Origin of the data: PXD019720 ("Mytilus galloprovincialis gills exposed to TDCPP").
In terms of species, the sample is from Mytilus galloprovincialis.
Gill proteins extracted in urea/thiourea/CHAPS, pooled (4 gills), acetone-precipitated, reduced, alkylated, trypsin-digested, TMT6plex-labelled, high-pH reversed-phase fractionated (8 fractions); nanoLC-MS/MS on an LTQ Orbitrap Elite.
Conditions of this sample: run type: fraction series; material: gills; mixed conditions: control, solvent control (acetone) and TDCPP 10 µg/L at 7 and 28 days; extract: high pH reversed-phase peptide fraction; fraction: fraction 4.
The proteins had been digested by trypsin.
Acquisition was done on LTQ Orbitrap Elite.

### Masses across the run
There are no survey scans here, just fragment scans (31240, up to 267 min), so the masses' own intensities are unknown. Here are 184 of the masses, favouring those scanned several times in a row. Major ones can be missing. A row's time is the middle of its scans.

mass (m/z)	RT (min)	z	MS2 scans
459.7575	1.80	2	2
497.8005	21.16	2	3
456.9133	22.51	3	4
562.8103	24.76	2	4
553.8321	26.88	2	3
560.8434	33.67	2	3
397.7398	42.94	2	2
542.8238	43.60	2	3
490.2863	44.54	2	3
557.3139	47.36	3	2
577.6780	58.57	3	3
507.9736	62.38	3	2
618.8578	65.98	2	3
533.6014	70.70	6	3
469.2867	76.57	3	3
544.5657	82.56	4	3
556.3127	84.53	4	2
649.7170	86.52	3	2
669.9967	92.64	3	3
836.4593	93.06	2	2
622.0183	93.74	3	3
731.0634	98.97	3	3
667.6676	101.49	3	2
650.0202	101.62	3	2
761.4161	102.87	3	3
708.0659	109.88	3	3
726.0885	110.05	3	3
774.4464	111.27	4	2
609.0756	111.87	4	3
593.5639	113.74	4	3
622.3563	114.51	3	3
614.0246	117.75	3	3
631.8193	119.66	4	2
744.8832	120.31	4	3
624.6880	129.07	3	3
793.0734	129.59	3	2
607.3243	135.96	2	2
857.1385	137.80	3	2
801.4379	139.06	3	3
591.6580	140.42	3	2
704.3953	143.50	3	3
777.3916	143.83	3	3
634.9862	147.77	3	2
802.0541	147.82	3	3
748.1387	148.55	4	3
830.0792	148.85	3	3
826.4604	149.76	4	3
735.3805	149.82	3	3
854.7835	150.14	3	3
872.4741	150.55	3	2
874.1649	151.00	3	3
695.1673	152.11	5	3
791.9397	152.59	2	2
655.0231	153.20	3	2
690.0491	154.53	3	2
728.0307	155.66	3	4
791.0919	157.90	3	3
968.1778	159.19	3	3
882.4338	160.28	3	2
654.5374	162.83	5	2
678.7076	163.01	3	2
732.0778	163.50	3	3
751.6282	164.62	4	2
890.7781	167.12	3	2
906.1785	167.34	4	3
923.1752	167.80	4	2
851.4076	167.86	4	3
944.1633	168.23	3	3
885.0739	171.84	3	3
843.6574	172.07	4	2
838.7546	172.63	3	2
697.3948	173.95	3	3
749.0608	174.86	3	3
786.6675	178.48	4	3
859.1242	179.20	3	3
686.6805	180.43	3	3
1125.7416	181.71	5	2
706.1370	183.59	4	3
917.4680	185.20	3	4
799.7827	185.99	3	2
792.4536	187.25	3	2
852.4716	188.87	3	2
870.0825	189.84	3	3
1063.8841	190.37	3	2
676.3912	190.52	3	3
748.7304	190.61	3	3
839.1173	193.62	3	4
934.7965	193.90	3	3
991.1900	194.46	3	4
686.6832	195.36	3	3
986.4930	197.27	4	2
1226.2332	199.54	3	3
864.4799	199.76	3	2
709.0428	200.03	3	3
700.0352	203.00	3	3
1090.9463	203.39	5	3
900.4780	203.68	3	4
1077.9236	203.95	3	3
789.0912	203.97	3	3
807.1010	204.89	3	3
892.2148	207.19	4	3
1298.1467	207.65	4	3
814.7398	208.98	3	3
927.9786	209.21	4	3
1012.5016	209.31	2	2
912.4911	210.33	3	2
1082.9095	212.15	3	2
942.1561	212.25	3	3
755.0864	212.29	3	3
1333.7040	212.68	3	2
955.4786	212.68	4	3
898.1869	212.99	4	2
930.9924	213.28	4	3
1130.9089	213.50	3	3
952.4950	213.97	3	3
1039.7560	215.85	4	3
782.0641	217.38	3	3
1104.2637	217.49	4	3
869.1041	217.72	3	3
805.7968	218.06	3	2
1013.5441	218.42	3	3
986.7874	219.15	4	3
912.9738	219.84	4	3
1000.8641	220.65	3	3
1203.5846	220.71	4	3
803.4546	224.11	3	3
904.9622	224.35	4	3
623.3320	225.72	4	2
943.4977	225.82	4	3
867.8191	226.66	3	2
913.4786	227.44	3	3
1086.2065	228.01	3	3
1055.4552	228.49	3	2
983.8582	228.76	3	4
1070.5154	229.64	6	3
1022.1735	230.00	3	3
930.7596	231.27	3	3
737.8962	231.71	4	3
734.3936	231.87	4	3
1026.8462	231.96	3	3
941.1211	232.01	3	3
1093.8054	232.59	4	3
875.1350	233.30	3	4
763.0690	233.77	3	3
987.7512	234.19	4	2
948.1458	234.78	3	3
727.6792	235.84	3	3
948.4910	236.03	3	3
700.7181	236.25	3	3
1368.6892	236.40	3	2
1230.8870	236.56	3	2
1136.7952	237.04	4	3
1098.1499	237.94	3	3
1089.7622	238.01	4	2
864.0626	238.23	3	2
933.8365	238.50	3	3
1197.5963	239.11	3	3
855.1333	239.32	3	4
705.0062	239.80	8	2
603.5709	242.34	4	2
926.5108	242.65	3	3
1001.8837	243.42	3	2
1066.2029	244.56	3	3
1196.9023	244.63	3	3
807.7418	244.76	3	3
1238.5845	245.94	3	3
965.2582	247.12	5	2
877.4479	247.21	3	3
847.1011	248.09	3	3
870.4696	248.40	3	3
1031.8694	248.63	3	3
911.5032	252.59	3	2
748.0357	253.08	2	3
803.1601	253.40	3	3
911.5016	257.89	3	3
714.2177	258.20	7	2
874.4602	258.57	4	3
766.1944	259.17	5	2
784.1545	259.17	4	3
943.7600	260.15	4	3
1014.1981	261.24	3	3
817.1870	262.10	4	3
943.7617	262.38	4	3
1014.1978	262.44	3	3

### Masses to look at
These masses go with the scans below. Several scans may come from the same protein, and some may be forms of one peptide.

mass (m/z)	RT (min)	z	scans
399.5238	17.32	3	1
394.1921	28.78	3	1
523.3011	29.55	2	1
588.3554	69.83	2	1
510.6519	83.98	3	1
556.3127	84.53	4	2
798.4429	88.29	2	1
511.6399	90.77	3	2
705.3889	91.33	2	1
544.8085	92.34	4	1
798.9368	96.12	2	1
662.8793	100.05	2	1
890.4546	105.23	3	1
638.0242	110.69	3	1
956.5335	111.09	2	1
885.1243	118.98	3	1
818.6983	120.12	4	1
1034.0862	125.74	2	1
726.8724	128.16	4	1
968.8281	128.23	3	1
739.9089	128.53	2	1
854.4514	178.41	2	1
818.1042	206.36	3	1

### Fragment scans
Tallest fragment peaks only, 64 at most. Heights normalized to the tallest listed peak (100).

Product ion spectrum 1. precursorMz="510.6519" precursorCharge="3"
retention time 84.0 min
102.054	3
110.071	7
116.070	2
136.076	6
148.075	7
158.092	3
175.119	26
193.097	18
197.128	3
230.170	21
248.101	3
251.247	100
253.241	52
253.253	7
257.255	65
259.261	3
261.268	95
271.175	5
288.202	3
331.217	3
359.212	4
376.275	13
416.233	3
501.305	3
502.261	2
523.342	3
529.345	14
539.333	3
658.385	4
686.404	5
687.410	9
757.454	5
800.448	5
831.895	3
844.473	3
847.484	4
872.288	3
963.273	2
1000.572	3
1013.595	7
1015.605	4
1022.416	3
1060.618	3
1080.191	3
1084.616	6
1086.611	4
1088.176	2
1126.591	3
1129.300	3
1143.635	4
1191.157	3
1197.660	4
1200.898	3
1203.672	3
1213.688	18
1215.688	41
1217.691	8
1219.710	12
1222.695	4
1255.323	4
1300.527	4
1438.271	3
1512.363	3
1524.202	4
Fragment matches:
175.119  y1 +R
288.202  y2 +I
529.345  y4 +LQ
658.385  y5 +E
757.454  y6 +V
359.212  b1 +[+229.1629]-E
416.233  b2 +G
501.305  b5++ +K[+229.1629]VE
158.092  y1-NH3
271.175  y2-NH3
331.217  a1
102.054  imm E
230.170  tag ion
Peptide: [+229.1629]-EGK[+229.1629]VELQIR
Assignment confidence: 0.90
From: Transglutaminase-like domain-containing protein (MGAL_10B086807, A0A8B6H439)

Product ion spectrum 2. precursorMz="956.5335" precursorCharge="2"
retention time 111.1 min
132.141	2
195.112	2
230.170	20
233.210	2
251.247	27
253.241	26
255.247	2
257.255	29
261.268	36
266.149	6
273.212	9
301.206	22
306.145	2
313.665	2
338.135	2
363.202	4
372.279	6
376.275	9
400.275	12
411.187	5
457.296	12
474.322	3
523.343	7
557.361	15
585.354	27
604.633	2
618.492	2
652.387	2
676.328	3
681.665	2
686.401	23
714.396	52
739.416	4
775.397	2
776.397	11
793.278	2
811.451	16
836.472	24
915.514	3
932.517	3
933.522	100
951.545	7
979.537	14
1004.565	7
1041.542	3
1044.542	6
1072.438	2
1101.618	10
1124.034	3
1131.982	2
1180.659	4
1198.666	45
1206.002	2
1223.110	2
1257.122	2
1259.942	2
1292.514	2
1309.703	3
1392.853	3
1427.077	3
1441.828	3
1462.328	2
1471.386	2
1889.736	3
Fragment matches:
376.275  y1 +K[+229.1629]
523.343  y2 +F
652.387  y3 +E
739.416  y4 +S
836.472  y5 +P
933.522  y6 +P
1004.565  y7 +A
1101.618  y8 +P
1198.666  y9 +P
301.206  b1 +[+229.1629]-A
400.275  b2 +V
457.296  b3 +G
585.354  b4 +Q
714.396  b5 +E
811.451  b6 +P
979.537  b8 +PA
915.514  y6-H2O
1180.659  y9-H2O
1309.703  y10-H2O
273.212  a1
372.279  a2
557.361  a4
686.401  a5
951.545  a8
195.112  int(PP)
266.149  int(PPA)
363.202  int(PPAP)
411.187  int(PPSE)
230.170  tag ion
Peptide: [+229.1629]-AVGQEPPAPPSEFK[+229.1629]
Assignment confidence: 0.99
From: Transglutaminase-like domain-containing protein (MGAL_10B086807, A0A8B6H439)

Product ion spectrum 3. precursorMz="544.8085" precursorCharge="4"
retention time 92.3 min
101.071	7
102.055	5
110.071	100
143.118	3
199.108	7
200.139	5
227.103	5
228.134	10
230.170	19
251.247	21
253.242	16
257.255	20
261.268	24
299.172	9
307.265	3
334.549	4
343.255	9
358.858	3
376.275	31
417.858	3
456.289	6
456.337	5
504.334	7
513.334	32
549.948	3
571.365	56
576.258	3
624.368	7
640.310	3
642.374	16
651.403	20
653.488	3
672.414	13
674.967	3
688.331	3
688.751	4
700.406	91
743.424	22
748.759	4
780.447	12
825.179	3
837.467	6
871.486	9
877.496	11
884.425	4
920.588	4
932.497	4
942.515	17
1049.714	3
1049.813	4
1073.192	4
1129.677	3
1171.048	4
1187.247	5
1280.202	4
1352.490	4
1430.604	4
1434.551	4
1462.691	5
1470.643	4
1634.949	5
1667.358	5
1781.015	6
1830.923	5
Fragment matches:
376.275  y1 +K[+229.1629]
513.334  y2 +H
642.374  y3 +E
743.424  y4 +T
871.486  y5 +Q
942.515  y6 +A
343.255  b1 +[+229.1629]-L
456.337  b2 +I
571.365  b3 +D
700.406  b4 +E
837.467  b5 +H
624.368  y3-H2O
672.414  a4
200.139  int(VQ-CO)
228.134  int(VQ)
299.172  int(AVQ)
101.071  imm Q
102.055  imm E
110.071  imm H
230.170  tag ion
Peptide: [+229.1629]-LIDEHAVQVAQTEHK[+229.1629]
Assignment confidence: 0.99
From: Transglutaminase-like domain-containing protein (MGAL_10B086807, A0A8B6H439)

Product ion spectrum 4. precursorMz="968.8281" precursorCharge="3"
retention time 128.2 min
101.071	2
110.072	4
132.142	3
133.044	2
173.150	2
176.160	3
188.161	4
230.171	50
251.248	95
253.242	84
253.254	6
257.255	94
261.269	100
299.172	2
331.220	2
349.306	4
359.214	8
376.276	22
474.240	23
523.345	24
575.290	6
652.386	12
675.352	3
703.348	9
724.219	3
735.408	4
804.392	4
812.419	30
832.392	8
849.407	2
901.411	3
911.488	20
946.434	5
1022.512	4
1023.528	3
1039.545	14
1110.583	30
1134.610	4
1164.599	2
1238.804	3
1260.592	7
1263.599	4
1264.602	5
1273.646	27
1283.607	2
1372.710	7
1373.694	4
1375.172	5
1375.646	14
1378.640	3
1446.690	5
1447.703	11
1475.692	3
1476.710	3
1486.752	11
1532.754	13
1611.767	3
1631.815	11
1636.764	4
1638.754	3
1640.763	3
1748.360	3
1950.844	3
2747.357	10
Fragment matches:
376.276  y1 +K[+229.1629]
523.345  y2 +F
652.386  y3 +E
812.419  y4 +C[+57.0215]
911.488  y5 +V
1039.545  y6 +Q
1110.583  y7 +A
1273.646  y8 +Y
1372.710  y9 +V
1486.752  y10 +N
359.214  b1 +[+229.1629]-E
474.240  b2 +D
575.290  b3 +T
703.348  b4 +Q
832.392  b5 +E
946.434  b6 +N
1532.754  b9 +K[+229.1629]DN
1631.815  b10 +V
1022.512  y6-NH3
331.220  a1
675.352  a4
804.392  a5
299.172  int(AQV)
101.071  imm Q
133.044  imm C(cam)
230.171  tag ion
Peptide: [+229.1629]-EDTQENK[+229.1629]DNVYAQVC[+57.0215]EFK[+229.1629]
Assignment confidence: 0.99
From: Transglutaminase-like domain-containing protein (MGAL_10B086807, A0A8B6H439)

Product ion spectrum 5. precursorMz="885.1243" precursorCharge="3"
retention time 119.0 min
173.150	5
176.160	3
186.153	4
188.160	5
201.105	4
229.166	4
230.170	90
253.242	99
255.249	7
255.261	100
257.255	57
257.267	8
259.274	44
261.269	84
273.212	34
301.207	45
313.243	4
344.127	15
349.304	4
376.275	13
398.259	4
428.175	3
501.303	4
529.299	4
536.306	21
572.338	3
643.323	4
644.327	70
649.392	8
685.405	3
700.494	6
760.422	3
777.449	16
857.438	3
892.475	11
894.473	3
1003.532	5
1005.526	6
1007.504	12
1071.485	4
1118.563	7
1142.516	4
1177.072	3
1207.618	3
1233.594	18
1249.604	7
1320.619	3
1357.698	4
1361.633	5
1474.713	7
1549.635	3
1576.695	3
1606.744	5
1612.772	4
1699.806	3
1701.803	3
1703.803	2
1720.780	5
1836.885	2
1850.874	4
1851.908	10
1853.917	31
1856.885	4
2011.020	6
Fragment matches:
376.275  y1 +K[+229.1629]
536.306  y2 +C[+57.0215]
649.392  y3 +I
777.449  y4 +Q
892.475  y5 +D
1007.504  y6 +D
1005.526  y14++
1177.072  y17++ +PMD
301.207  b1 +[+229.1629]-A
398.259  b2 +P
529.299  b3 +M
644.327  b4 +D
1071.485  b9
760.422  y4-NH3
273.212  a1
501.303  a3
344.127  int(PMD)
428.175  int(PGSGE)
230.170  tag ion
Peptide: [+229.1629]-APMDPGSGEAFK[+229.1629]DDQIC[+57.0215]K[+229.1629]
Assignment confidence: 0.99
From: DJ-1/PfpI domain-containing protein (MGAL_10B009790, A0A8B6DHR2)

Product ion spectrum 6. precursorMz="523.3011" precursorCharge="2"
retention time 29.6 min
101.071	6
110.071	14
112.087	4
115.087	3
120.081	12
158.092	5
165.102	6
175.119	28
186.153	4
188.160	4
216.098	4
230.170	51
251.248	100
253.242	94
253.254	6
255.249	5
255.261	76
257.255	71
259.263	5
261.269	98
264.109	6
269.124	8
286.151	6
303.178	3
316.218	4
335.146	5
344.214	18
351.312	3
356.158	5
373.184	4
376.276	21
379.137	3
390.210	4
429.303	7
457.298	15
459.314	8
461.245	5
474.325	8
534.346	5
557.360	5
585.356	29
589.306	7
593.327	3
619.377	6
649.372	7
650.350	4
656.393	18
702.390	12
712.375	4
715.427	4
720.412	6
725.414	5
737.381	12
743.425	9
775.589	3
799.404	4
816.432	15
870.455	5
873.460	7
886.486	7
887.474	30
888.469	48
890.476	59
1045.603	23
Fragment matches:
175.119  y1 +R
303.178  y2 +Q
390.210  y3 +S
461.245  y4 +A
589.306  y5 +Q
702.390  y6 +L
344.214  b1 +[+229.1629]-N
457.298  b2 +L
585.356  b3 +Q
656.393  b4 +A
743.425  b5 +S
158.092  y1-NH3
286.151  y2-NH3
373.184  y3-NH3
725.414  b5-H2O
316.218  a1
429.303  a2
557.360  a3
715.427  a5
1045.603  precursor
101.071  imm Q
112.087  imm R-NH3
230.170  tag ion
Peptide: [+229.1629]-NLQASQR
Assignment confidence: 0.90
From: Outer dynein arm-docking complex subunit 4 (MGAL_10B020476, A0A8B6DN15)

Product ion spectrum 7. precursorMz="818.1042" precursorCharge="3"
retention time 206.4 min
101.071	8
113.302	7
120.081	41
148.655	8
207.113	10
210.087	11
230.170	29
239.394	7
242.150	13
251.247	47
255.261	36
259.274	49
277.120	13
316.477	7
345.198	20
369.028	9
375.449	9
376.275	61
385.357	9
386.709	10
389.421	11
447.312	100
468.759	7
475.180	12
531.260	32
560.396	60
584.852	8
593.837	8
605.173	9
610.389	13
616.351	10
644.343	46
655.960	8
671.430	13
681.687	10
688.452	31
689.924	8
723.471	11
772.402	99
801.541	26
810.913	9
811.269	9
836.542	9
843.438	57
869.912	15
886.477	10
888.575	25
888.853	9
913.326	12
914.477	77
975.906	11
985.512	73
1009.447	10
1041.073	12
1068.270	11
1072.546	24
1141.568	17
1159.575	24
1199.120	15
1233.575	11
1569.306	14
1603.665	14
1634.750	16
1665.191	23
Fragment matches:
376.275  y1 +K[+229.1629]
447.312  y2 +A
560.396  y3 +I
688.452  y4 +Q
801.541  y5 +L
888.575  y6 +S
345.198  b1 +[+229.1629]-N[+0.9840]
531.260  b3 +GE
644.343  b4 +L
772.402  b5 +Q
843.438  b6 +A
914.477  b7 +A
985.512  b8 +A
1072.546  b9 +S
1159.575  b10 +S
671.430  y4-NH3
1141.568  b10-H2O
616.351  a4
886.477  a7
242.150  int(LQ)
277.120  int(FE)
101.071  imm Q
120.081  imm F
230.170  tag ion
Peptide: [+229.1629]-N[+0.9840]GELQAAASSFEESLQIAK[+229.1629]
Assignment confidence: 0.99
From: Outer dynein arm-docking complex subunit 4 (MGAL_10B020476, A0A8B6DN15)

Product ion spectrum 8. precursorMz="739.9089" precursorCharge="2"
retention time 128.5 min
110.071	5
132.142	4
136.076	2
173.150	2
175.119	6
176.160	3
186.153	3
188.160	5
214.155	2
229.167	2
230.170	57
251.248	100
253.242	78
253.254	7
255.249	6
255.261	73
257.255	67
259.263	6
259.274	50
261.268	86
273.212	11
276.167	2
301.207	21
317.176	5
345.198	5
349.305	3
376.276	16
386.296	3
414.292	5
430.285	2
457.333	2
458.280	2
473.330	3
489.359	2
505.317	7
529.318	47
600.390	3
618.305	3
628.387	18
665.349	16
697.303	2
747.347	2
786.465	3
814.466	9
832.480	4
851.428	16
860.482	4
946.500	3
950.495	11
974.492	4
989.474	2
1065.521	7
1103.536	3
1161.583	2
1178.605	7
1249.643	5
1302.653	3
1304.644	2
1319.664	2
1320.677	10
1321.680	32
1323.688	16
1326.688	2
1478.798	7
Fragment matches:
376.276  y1 +K[+229.1629]
505.317  y2 +E
665.349  y3 +C[+57.0215]
851.428  y4 +W
950.495  y5 +V
1065.521  y6 +D
1178.605  y7 +I
301.207  b1 +[+229.1629]-A
414.292  b2 +I
529.318  b3 +D
628.387  b4 +V
814.466  b5 +W
974.492  b6 +C[+57.0215]
1103.536  b7 +E
1161.583  y7-NH3
273.212  a1
386.296  a2
600.390  a4
946.500  a6
230.170  tag ion
Peptide: [+229.1629]-AIDVWC[+57.0215]EK[+229.1629]
Assignment confidence: 0.99
From: Outer dynein arm-docking complex subunit 4 (MGAL_10B020476, A0A8B6DN15)

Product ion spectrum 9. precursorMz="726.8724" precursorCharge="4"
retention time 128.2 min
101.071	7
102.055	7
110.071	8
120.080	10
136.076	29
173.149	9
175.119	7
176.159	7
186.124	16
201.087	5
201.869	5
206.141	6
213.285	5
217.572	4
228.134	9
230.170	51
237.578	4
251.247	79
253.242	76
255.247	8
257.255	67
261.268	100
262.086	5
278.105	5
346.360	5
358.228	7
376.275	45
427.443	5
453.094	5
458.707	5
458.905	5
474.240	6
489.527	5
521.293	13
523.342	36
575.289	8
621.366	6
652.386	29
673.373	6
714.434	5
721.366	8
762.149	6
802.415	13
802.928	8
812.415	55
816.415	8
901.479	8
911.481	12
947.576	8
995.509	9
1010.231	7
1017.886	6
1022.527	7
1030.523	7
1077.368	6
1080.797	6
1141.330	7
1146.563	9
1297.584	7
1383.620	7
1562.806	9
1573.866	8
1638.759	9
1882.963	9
The same neutral mass as scan 4, at another charge and at about the same time. Recurring here: scan 4's b2, b3, y1, y2, y3, y4 and y5.
Fragment matches:
376.275  y1 +K[+229.1629]
523.342  y2 +F
652.386  y3 +E
812.415  y4 +C[+57.0215]
911.481  y5 +V
474.240  b2 +[+229.1629]-ED
575.289  b3 +T
816.415  b10++
1022.527  y6-NH3
101.071  imm Q
102.055  imm E
120.080  imm F
136.076  imm Y
230.170  tag ion
Peptide: [+229.1629]-EDTQENK[+229.1629]DNVYAQVC[+57.0215]EFK[+229.1629]
Assignment confidence: 0.90
From: Transglutaminase-like domain-containing protein (MGAL_10B086807, A0A8B6H439)

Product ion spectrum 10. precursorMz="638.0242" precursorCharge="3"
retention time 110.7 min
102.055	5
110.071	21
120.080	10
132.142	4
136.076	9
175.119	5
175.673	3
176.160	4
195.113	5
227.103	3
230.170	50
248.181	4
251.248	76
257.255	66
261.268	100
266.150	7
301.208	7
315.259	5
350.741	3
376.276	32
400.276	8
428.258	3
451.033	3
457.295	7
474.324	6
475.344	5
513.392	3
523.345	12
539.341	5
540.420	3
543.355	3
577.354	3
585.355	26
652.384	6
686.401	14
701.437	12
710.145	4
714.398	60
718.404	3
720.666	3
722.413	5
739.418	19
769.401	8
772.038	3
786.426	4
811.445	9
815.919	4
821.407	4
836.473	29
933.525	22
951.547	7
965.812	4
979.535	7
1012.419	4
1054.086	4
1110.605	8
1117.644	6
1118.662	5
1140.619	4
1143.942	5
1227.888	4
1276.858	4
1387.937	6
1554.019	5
The same neutral mass as scan 2, at another charge and at about the same time. Recurring here: that scan's b6, b8, y1, y2, y3, y4, y5 and y6.
Fragment matches:
376.276  y1 +K[+229.1629]
523.345  y2 +F
652.384  y3 +E
739.418  y4 +S
836.473  y5 +P
933.525  y6 +P
301.208  b1 +[+229.1629]-A
400.276  b2 +V
457.295  b3 +G
585.355  b4 +Q
714.398  b5 +E
811.445  b6 +P
979.535  b8 +PA
686.401  a5
951.547  a8
266.150  int(PPA)
102.055  imm E
120.080  imm F
230.170  tag ion
Peptide: [+229.1629]-AVGQEPPAPPSEFK[+229.1629]
Assignment confidence: 0.99
From: Transglutaminase-like domain-containing protein (MGAL_10B086807, A0A8B6H439)

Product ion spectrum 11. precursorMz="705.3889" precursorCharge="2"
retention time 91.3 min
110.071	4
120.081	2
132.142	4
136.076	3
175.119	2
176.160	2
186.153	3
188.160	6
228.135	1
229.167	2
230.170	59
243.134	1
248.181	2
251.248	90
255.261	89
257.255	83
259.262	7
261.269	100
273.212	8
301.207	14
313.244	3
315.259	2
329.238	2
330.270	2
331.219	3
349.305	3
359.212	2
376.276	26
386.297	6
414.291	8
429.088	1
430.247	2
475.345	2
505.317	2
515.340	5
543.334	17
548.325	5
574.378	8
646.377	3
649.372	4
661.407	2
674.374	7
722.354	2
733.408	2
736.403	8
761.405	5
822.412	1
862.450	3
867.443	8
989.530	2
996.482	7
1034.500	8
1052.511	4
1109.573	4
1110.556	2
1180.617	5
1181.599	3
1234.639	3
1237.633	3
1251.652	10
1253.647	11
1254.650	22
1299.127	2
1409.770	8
Fragment matches:
376.276  y1 +K[+229.1629]
548.325  y3 +GD
649.372  y4 +T
736.403  y5 +S
867.443  y6 +M
996.482  y7 +E
1109.573  y8 +L
301.207  b1 +[+229.1629]-A
414.291  b2 +L
543.334  b3 +E
674.374  b4 +M
761.405  b5 +S
862.450  b6 +T
1034.500  b8 +GD
273.212  a1
386.297  a2
515.340  a3
646.377  a4
733.408  a5
1409.770  precursor
230.170  tag ion
Peptide: [+229.1629]-ALEMSTGDK[+229.1629]
Assignment confidence: 0.99
From: Outer dynein arm-docking complex subunit 4 (MGAL_10B020476, A0A8B6DN15)

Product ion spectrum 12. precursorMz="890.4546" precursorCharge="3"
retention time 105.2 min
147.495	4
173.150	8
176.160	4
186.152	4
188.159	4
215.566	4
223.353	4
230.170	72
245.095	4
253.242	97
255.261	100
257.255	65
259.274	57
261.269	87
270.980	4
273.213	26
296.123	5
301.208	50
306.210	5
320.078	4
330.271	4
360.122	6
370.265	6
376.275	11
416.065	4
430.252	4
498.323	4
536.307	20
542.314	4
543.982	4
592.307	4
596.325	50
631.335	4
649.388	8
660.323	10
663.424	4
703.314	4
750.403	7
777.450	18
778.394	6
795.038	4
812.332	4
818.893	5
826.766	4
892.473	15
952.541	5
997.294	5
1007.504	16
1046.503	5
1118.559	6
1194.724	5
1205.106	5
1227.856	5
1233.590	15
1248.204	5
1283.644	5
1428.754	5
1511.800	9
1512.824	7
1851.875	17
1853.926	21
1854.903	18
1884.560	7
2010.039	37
Compared with scan 5, this peptide measures about 15.99 Da heavier. Shared peaks include that scan's b1, y1, y2, y3, y4, y5 and y6. Shifted by that mass: that scan's b4 to 660.323.
Fragment matches:
376.275  y1 +K[+229.1629]
536.307  y2 +C[+57.0215]
649.388  y3 +I
777.450  y4 +Q
892.473  y5 +D
1007.504  y6 +D
2010.039  y14
301.208  b1 +[+229.1629]-A
660.323  b4 +PM[+15.9949]D
596.325  b4-CH4SO
750.403  b6-CH4SO
273.213  a1
370.265  a2
360.122  int(PM[+15.9949]D)
230.170  tag ion
Peptide: [+229.1629]-APM[+15.9949]DPGSGEAFK[+229.1629]DDQIC[+57.0215]K[+229.1629]
Assignment confidence: 0.99
From: DJ-1/PfpI domain-containing protein (MGAL_10B009790, A0A8B6DHR2)

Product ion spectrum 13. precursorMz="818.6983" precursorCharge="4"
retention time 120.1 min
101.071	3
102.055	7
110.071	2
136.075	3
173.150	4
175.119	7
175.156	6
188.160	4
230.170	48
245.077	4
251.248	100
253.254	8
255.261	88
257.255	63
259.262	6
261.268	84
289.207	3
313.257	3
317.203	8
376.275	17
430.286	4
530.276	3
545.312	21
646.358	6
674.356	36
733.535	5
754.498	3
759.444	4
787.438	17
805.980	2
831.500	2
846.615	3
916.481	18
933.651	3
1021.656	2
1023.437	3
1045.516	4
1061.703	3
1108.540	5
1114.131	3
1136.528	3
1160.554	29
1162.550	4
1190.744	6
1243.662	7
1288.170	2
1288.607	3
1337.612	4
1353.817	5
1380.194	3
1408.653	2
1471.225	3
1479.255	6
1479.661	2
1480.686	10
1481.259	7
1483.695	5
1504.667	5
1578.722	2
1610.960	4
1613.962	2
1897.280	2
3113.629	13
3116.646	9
Fragment matches:
376.275  y1 +K[+229.1629]
733.535  y2 +K[+229.1629]
846.615  y3 +L
933.651  y4 +S
1061.703  y5 +Q
1190.744  y6 +E
1353.817  y7 +Y
1114.131  y13++
317.203  b1 +[+229.1629]-S
430.286  b2 +L
545.312  b3 +D
674.356  b4 +E
787.438  b5 +I
916.481  b6 +E
1045.516  b7 +E
1160.554  b8 +D
1288.607  b9 +Q
1504.667  b11 +SE
289.207  a1
646.358  a4
759.444  a5
101.071  imm Q
102.055  imm E
136.075  imm Y
230.170  tag ion
Peptide: [+229.1629]-SLDEIEEDQSEGK[+229.1629]YEQSLK[+229.1629]K[+229.1629]
Assignment confidence: 0.99
From: Outer dynein arm-docking complex subunit 4 (MGAL_10B020476, A0A8B6DN15)

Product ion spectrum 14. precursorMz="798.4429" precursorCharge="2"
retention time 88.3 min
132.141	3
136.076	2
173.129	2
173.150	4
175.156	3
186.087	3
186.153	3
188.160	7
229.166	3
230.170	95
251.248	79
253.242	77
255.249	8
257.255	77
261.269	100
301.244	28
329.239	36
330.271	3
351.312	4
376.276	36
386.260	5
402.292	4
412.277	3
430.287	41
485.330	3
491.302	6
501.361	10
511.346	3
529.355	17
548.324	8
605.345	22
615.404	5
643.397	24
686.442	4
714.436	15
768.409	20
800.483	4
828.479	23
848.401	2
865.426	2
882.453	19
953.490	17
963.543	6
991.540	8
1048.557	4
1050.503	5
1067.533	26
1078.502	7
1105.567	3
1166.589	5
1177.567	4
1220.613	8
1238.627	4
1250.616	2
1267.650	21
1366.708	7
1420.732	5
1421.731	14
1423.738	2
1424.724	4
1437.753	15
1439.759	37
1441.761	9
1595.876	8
Fragment matches:
376.276  y1 +K[+229.1629]
491.302  y2 +D
548.324  y3 +G
605.345  y4 +G
768.409  y5 +Y
882.453  y6 +N
953.490  y7 +A
1067.533  y8 +N
1267.650  y10 +TV
329.239  b1 +[+229.1629]-V
430.287  b2 +T
529.355  b3 +V
643.397  b4 +N
714.436  b5 +A
828.479  b6 +N
991.540  b7 +Y
1048.557  b8 +G
1220.613  b10 +GD
865.426  y6-NH3
1050.503  y8-NH3
1250.616  y10-NH3
412.277  b2-H2O
511.346  b3-H2O
301.244  a1
402.292  a2
501.361  a3
615.404  a4
686.442  a5
800.483  a6
963.543  a7
1595.876  precursor
186.087  int(NA)
136.076  imm Y
230.170  tag ion
Peptide: [+229.1629]-VTVNANYGGDK[+229.1629]
Assignment confidence: 0.99
From: Transglutaminase-like domain-containing protein (MGAL_10B086807, A0A8B6H439)

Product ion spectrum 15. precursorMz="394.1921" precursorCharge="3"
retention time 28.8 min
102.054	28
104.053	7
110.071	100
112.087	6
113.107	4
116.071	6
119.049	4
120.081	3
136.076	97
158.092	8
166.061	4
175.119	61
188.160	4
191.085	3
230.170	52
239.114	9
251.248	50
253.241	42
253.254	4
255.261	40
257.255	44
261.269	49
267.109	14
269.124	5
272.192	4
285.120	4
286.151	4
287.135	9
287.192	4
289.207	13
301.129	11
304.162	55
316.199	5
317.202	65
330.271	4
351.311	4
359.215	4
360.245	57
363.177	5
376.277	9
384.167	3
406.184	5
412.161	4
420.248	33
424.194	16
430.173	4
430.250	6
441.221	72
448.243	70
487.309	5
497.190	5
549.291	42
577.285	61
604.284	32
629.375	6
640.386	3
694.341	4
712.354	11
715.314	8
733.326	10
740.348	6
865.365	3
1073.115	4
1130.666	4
Fragment matches:
175.119  y1 +R
304.162  y2 +E
441.221  y3 +H
604.284  y4 +Y
733.326  y5 +E
317.202  b1 +[+229.1629]-S
448.243  b2 +M
577.285  b3 +E
740.348  b4 +Y
158.092  y1-NH3
286.151  y2-H2O
287.135  y2-NH3
424.194  y3-NH3
715.314  y5-H2O
289.207  a1
420.248  a2
549.291  a3
712.354  a4
239.114  int(HE-CO)
267.109  int(HE)
301.129  int(YH)
412.161  int(EYH-H2O)
430.173  int(EYH)
102.054  imm E
104.053  imm M
110.071  imm H
112.087  imm R-NH3
136.076  imm Y
230.170  tag ion
Peptide: [+229.1629]-SMEYHER
Assignment confidence: 0.99
From: Outer dynein arm-docking complex subunit 4 (MGAL_10B020476, A0A8B6DN15)

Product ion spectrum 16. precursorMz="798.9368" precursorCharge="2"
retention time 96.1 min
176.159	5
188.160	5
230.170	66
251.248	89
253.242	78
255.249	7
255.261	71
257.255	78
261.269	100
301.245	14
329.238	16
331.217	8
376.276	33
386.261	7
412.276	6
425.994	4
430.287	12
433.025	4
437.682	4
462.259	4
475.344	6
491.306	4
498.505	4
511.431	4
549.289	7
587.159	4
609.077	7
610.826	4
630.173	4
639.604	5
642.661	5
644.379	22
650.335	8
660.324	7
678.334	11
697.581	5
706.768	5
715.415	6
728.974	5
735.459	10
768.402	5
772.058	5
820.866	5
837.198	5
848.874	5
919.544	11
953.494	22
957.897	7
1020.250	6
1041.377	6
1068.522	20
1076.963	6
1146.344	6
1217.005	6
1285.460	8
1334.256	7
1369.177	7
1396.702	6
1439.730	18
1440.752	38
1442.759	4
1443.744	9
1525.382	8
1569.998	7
Relative to scan 14, the neutral mass is about 0.99 Da heavier. The peaks in common include scan 14's b1, b2, y1, y2, y5 and y7. Moved by the same mass: scan 14's b4 to 644.379, b5 to 715.415, y8 to 1068.522.
Fragment matches:
376.276  y1 +K[+229.1629]
491.306  y2 +D
768.402  y5 +YGG
953.494  y7 +AN
1068.522  y8 +N[+0.9840]
329.238  b1 +[+229.1629]-V
430.287  b2 +T
644.379  b4 +VN[+0.9840]
715.415  b5 +A
412.276  b2-H2O
301.245  a1
230.170  tag ion
Peptide: [+229.1629]-VTVN[+0.9840]ANYGGDK[+229.1629]
Assignment confidence: 0.99
From: Transglutaminase-like domain-containing protein (MGAL_10B086807, A0A8B6H439)

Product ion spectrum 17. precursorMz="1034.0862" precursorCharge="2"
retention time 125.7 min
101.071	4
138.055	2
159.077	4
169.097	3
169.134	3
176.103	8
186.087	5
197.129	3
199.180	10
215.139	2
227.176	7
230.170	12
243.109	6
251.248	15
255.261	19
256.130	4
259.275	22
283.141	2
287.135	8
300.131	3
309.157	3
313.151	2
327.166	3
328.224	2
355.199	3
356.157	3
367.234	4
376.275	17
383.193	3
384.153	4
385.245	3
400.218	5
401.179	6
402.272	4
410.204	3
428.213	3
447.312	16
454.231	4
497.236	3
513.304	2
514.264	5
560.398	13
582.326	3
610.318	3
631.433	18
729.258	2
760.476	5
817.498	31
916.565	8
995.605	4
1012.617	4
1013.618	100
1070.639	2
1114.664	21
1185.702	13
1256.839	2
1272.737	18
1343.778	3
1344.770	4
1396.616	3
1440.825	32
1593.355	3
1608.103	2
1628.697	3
Fragment matches:
376.275  y1 +K[+229.1629]
447.312  y2 +A
560.398  y3 +L
631.433  y4 +A
760.476  y5 +E
817.498  y6 +G
916.565  y7 +V
1013.618  y8 +P
1114.664  y9 +T
1185.702  y10 +A
1272.737  y11 +S
1343.778  y12 +A
1440.825  y13 +P
227.176  b2 +LI
328.224  b3 +T
385.245  b4 +G
513.304  b5 +Q
995.605  y8-H2O
367.234  b4-H2O
610.318  b6-NH3
199.180  a2
159.077  int(TG)
169.097  int(PA)
169.134  int(PV-CO)
186.087  int(GQ)
197.129  int(PV)
215.139  int(IT)
243.109  int(QN)
256.130  int(PAS)
283.141  int(NPA)
287.135  int(TGQ)
300.131  int(GQN)
327.166  int(PASA)
355.199  int(TPVG)
383.193  int(PVGE)
400.218  int(ITGQ)
401.179  int(TGQN)
428.213  int(PASAT)
454.231  int(PVGEA)
101.071  imm Q
230.170  tag ion
1344.770  y12 isotope
Peptide: LITGQNPASATPVGEALAK[+229.1629]
Assignment confidence: 0.99
From: DJ-1/PfpI domain-containing protein (MGAL_10B009790, A0A8B6DHR2)

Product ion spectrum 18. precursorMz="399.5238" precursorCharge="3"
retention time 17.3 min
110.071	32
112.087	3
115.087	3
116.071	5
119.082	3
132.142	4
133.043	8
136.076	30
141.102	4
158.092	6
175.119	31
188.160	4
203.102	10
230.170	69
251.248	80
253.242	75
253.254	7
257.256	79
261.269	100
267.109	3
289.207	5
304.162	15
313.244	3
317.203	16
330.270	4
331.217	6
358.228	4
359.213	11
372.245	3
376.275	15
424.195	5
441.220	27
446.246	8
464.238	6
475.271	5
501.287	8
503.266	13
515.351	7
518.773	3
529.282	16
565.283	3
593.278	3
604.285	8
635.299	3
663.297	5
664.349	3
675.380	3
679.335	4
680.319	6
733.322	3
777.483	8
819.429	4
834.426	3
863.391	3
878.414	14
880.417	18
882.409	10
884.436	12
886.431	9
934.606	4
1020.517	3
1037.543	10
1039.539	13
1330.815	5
Compared with scan 15, this peptide measures about 16.00 Da heavier. The peaks in common include that scan's b1, y1, y2, y3, y4 and y5. Moved by the same mass: that scan's b2 to 464.238, b3 to 593.278.
Fragment matches:
175.119  y1 +R
304.162  y2 +E
441.220  y3 +H
604.285  y4 +Y
733.322  y5 +E
317.203  b1 +[+229.1629]-S
464.238  b2 +M[+15.9949]
593.278  b3 +E
158.092  y1-NH3
424.195  y3-NH3
529.282  b3-CH4SO
289.207  a1
565.283  a3
110.071  imm H
112.087  imm R-NH3
136.076  imm Y
230.170  tag ion
Peptide: [+229.1629]-SM[+15.9949]EYHER
Assignment confidence: 0.99
From: Outer dynein arm-docking complex subunit 4 (MGAL_10B020476, A0A8B6DN15)

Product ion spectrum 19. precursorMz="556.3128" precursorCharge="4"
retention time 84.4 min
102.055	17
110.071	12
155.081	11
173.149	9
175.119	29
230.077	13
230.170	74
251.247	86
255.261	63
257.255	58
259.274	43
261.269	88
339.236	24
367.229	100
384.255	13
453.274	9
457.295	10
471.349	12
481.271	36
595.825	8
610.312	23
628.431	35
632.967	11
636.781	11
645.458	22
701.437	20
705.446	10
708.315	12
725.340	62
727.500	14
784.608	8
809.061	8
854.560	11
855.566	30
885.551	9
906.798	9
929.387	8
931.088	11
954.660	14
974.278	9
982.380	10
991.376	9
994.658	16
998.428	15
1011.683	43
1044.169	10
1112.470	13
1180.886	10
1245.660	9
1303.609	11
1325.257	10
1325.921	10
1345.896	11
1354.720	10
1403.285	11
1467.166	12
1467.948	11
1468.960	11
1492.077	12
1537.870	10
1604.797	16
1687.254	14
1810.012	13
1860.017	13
Fragment matches:
175.119  y1 +R
645.458  y3 +LK[+229.1629]
954.660  y6 +PLV
1011.683  y7 +G
367.229  b1 +[+229.1629]-H
481.271  b2 +N
610.312  b3 +E
725.340  b4 +D
998.428  b7 +TGD
1112.470  b8 +N
628.431  y3-NH3
727.500  y4-NH3
994.658  y7-NH3
708.315  b4-NH3
339.236  a1
453.274  a2
102.055  imm E
110.071  imm H
230.170  tag ion
Peptide: [+229.1629]-HNEDTGDNVGPLVLK[+229.1629]R
Assignment confidence: 0.99
From: Iron-binding zinc finger CDGSH type domain-containing protein (MGAL_10B014456, A0A8B6HPM6)

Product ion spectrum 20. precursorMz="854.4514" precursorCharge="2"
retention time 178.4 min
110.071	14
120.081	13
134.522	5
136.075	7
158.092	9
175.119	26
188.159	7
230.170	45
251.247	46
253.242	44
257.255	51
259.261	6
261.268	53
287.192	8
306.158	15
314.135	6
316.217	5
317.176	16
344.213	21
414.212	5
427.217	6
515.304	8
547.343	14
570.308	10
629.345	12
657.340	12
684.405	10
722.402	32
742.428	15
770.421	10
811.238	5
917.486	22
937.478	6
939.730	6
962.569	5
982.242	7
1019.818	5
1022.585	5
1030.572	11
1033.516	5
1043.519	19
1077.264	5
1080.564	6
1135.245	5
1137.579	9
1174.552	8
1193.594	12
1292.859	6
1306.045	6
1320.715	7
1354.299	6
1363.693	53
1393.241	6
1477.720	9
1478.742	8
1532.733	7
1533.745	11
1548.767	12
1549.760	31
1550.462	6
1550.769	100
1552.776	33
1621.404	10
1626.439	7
Fragment matches:
175.119  y1 +R
722.402  y6
1193.594  y10
287.192  b1 +[+229.1629]-G
515.304  b3 +LD
629.345  b4 +N
742.428  b5 +I
1043.519  b8 +EDG
1174.552  b9 +M
158.092  y1-NH3
120.081  imm F
230.170  tag ion
Peptide: [+229.1629]-GLDNIEDGMFVLR
Assignment confidence: 0.95
From: Leucine-rich PPR motif-containing protein, mitochondrial (MGAL_10B060224, A0A8B6CJW3)

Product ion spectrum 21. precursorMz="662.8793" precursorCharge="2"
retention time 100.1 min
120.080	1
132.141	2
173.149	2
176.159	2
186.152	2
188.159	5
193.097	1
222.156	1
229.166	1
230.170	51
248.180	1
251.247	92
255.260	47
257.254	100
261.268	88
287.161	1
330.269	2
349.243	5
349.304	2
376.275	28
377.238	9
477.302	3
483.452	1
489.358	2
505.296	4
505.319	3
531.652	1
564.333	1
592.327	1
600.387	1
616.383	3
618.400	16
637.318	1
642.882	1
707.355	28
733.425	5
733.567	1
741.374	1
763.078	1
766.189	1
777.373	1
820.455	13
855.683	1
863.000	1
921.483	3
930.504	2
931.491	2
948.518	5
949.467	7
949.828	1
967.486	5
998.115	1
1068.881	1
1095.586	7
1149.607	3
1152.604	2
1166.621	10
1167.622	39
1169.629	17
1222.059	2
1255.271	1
Fragment matches:
376.275  y1 +K[+229.1629]
505.319  y2 +E
618.400  y3 +L
733.425  y4 +D
948.518  y6 +QS
377.238  b1 +[+229.1629]-F
505.296  b2 +Q
592.327  b3 +S
707.355  b4 +D
600.387  y3-H2O
930.504  y6-H2O
931.491  y6-NH3
349.243  a1
477.302  a2
564.333  a3
120.080  imm F
230.170  tag ion
Peptide: [+229.1629]-FQSDLEK[+229.1629]
Assignment confidence: 0.99
From: Transglutaminase-like domain-containing protein (MGAL_10B086807, A0A8B6H439)

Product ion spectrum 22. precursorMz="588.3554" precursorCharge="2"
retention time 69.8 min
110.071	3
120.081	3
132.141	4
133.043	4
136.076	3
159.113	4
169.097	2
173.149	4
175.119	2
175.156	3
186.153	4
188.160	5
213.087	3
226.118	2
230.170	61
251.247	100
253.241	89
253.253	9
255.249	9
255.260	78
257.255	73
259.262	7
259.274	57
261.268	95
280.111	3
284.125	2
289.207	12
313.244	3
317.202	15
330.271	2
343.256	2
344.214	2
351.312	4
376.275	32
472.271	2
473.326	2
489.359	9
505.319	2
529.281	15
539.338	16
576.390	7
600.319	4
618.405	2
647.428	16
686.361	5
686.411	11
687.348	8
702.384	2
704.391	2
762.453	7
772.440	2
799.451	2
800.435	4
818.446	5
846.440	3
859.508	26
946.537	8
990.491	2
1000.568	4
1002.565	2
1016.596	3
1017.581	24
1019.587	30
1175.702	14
Fragment matches:
376.275  y1 +K[+229.1629]
489.359  y2 +L
576.390  y3 +S
647.428  y4 +A
762.453  y5 +D
859.508  y6 +P
317.202  b1 +[+229.1629]-S
529.281  b3 +PD
600.319  b4 +A
687.348  b5 +S
800.435  b6 +L
289.207  a1
772.440  a6
1175.702  precursor
230.170  tag ion
Peptide: [+229.1629]-SPDASLK[+229.1629]
Assignment confidence: 0.99
From: Outer dynein arm-docking complex subunit 4 (MGAL_10B020476, A0A8B6DN15)

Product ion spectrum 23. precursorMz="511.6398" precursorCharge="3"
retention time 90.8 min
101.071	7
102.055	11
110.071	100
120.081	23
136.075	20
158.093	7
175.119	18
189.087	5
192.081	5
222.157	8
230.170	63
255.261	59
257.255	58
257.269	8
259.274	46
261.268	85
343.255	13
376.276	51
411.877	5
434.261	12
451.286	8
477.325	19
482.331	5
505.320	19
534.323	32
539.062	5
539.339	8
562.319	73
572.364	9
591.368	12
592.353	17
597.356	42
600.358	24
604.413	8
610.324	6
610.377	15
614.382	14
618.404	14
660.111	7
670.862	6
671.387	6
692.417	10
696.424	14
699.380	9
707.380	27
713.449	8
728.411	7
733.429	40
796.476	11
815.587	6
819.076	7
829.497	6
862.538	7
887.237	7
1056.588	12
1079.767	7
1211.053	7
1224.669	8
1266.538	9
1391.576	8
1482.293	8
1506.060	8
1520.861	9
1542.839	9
Fragment matches:
376.276  y1 +K[+229.1629]
477.325  y2 +T
591.368  y3 +N
692.417  y4 +T
343.255  b1 +[+229.1629]-I
728.411  b5
1056.588  b8 +LTN
539.339  b3-H2O
230.170  tag ion
Peptide: [+229.1629]-IVDGNLTNTK[+229.1629]
Assignment confidence: 0.45
Close rivals: [+229.1629]-IQEQLTSQK[+229.1629] [0.45]
The fragments do not clearly separate these candidates.
From: Uncharacterized protein (MGAL_10B000952, A0A8B6FJ86), if the peptide is right

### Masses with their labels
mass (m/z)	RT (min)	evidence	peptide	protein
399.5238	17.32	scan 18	[+229.1629]-SM[+15.9949]EYHER	Outer dynein arm-docking complex subunit 4 (A0A8B6DN15)
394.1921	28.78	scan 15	[+229.1629]-SMEYHER	Outer dynein arm-docking complex subunit 4 (A0A8B6DN15)
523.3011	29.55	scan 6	[+229.1629]-NLQASQR	Outer dynein arm-docking complex subunit 4 (A0A8B6DN15)
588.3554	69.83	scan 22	[+229.1629]-SPDASLK[+229.1629]	Outer dynein arm-docking complex subunit 4 (A0A8B6DN15)
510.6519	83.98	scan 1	[+229.1629]-EGK[+229.1629]VELQIR	Transglutaminase-like domain-containing protein (A0A8B6H439)
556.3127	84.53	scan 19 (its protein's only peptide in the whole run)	[+229.1629]-HNEDTGDNVGPLVLK[+229.1629]R	Iron-binding zinc finger CDGSH type domain-containing protein (A0A8B6HPM6) (rests on one peptide)
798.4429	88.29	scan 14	[+229.1629]-VTVNANYGGDK[+229.1629]	Transglutaminase-like domain-containing protein (A0A8B6H439)
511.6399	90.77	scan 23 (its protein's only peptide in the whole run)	[+229.1629]-IVDGNLTNTK[+229.1629] (only a guess)	Uncharacterized protein (A0A8B6FJ86), if the peptide is right (rests on one peptide)
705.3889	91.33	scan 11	[+229.1629]-ALEMSTGDK[+229.1629]	Outer dynein arm-docking complex subunit 4 (A0A8B6DN15)
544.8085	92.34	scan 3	[+229.1629]-LIDEHAVQVAQTEHK[+229.1629]	Transglutaminase-like domain-containing protein (A0A8B6H439)
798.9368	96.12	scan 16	[+229.1629]-VTVN[+0.9840]ANYGGDK[+229.1629]	Transglutaminase-like domain-containing protein (A0A8B6H439)
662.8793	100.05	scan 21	[+229.1629]-FQSDLEK[+229.1629]	Transglutaminase-like domain-containing protein (A0A8B6H439)
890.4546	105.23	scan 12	[+229.1629]-APM[+15.9949]DPGSGEAFK[+229.1629]DDQIC[+57.0215]K[+229.1629]	DJ-1/PfpI domain-containing protein (A0A8B6DHR2)
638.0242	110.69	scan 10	[+229.1629]-AVGQEPPAPPSEFK[+229.1629]	Transglutaminase-like domain-containing protein (A0A8B6H439)
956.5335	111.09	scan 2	[+229.1629]-AVGQEPPAPPSEFK[+229.1629]	Transglutaminase-like domain-containing protein (A0A8B6H439)
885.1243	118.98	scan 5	[+229.1629]-APMDPGSGEAFK[+229.1629]DDQIC[+57.0215]K[+229.1629]	DJ-1/PfpI domain-containing protein (A0A8B6DHR2)
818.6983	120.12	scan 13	[+229.1629]-SLDEIEEDQSEGK[+229.1629]YEQSLK[+229.1629]K[+229.1629]	Outer dynein arm-docking complex subunit 4 (A0A8B6DN15)
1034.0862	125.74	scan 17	LITGQNPASATPVGEALAK[+229.1629]	DJ-1/PfpI domain-containing protein (A0A8B6DHR2)
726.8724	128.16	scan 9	[+229.1629]-EDTQENK[+229.1629]DNVYAQVC[+57.0215]EFK[+229.1629]	Transglutaminase-like domain-containing protein (A0A8B6H439)
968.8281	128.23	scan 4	[+229.1629]-EDTQENK[+229.1629]DNVYAQVC[+57.0215]EFK[+229.1629]	Transglutaminase-like domain-containing protein (A0A8B6H439)
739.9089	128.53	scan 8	[+229.1629]-AIDVWC[+57.0215]EK[+229.1629]	Outer dynein arm-docking complex subunit 4 (A0A8B6DN15)
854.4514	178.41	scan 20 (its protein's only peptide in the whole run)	[+229.1629]-GLDNIEDGMFVLR	Leucine-rich PPR motif-containing protein, mitochondrial (A0A8B6CJW3) (rests on one peptide)
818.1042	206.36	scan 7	[+229.1629]-N[+0.9840]GELQAAASSFEESLQIAK[+229.1629]	Outer dynein arm-docking complex subunit 4 (A0A8B6DN15)

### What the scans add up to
- Scans 1, 2, 3, 4, 9, 10, 14, 16 and 21: 6 peptides of Transglutaminase-like domain-containing protein (MGAL_10B086807, A0A8B6H439). These scans cover residues 41-55, 70-76, 605-618, 936-953, 999-1007 and 1285-1295 of its 1306 residues.
- Scans 5, 12 and 17: 2 peptides of DJ-1/PfpI domain-containing protein (MGAL_10B009790, A0A8B6DHR2). These scans cover residues 71-88 and 224-242 of its 244 residues.
- Scans 6, 7, 8, 11, 13, 15, 18 and 22: 7 peptides of Outer dynein arm-docking complex subunit 4 (MGAL_10B020476, A0A8B6DN15). These scans cover residues 45-53, 286-305, 348-354, 388-395, 459-477, 541-547 and 550-556 of its 660 residues.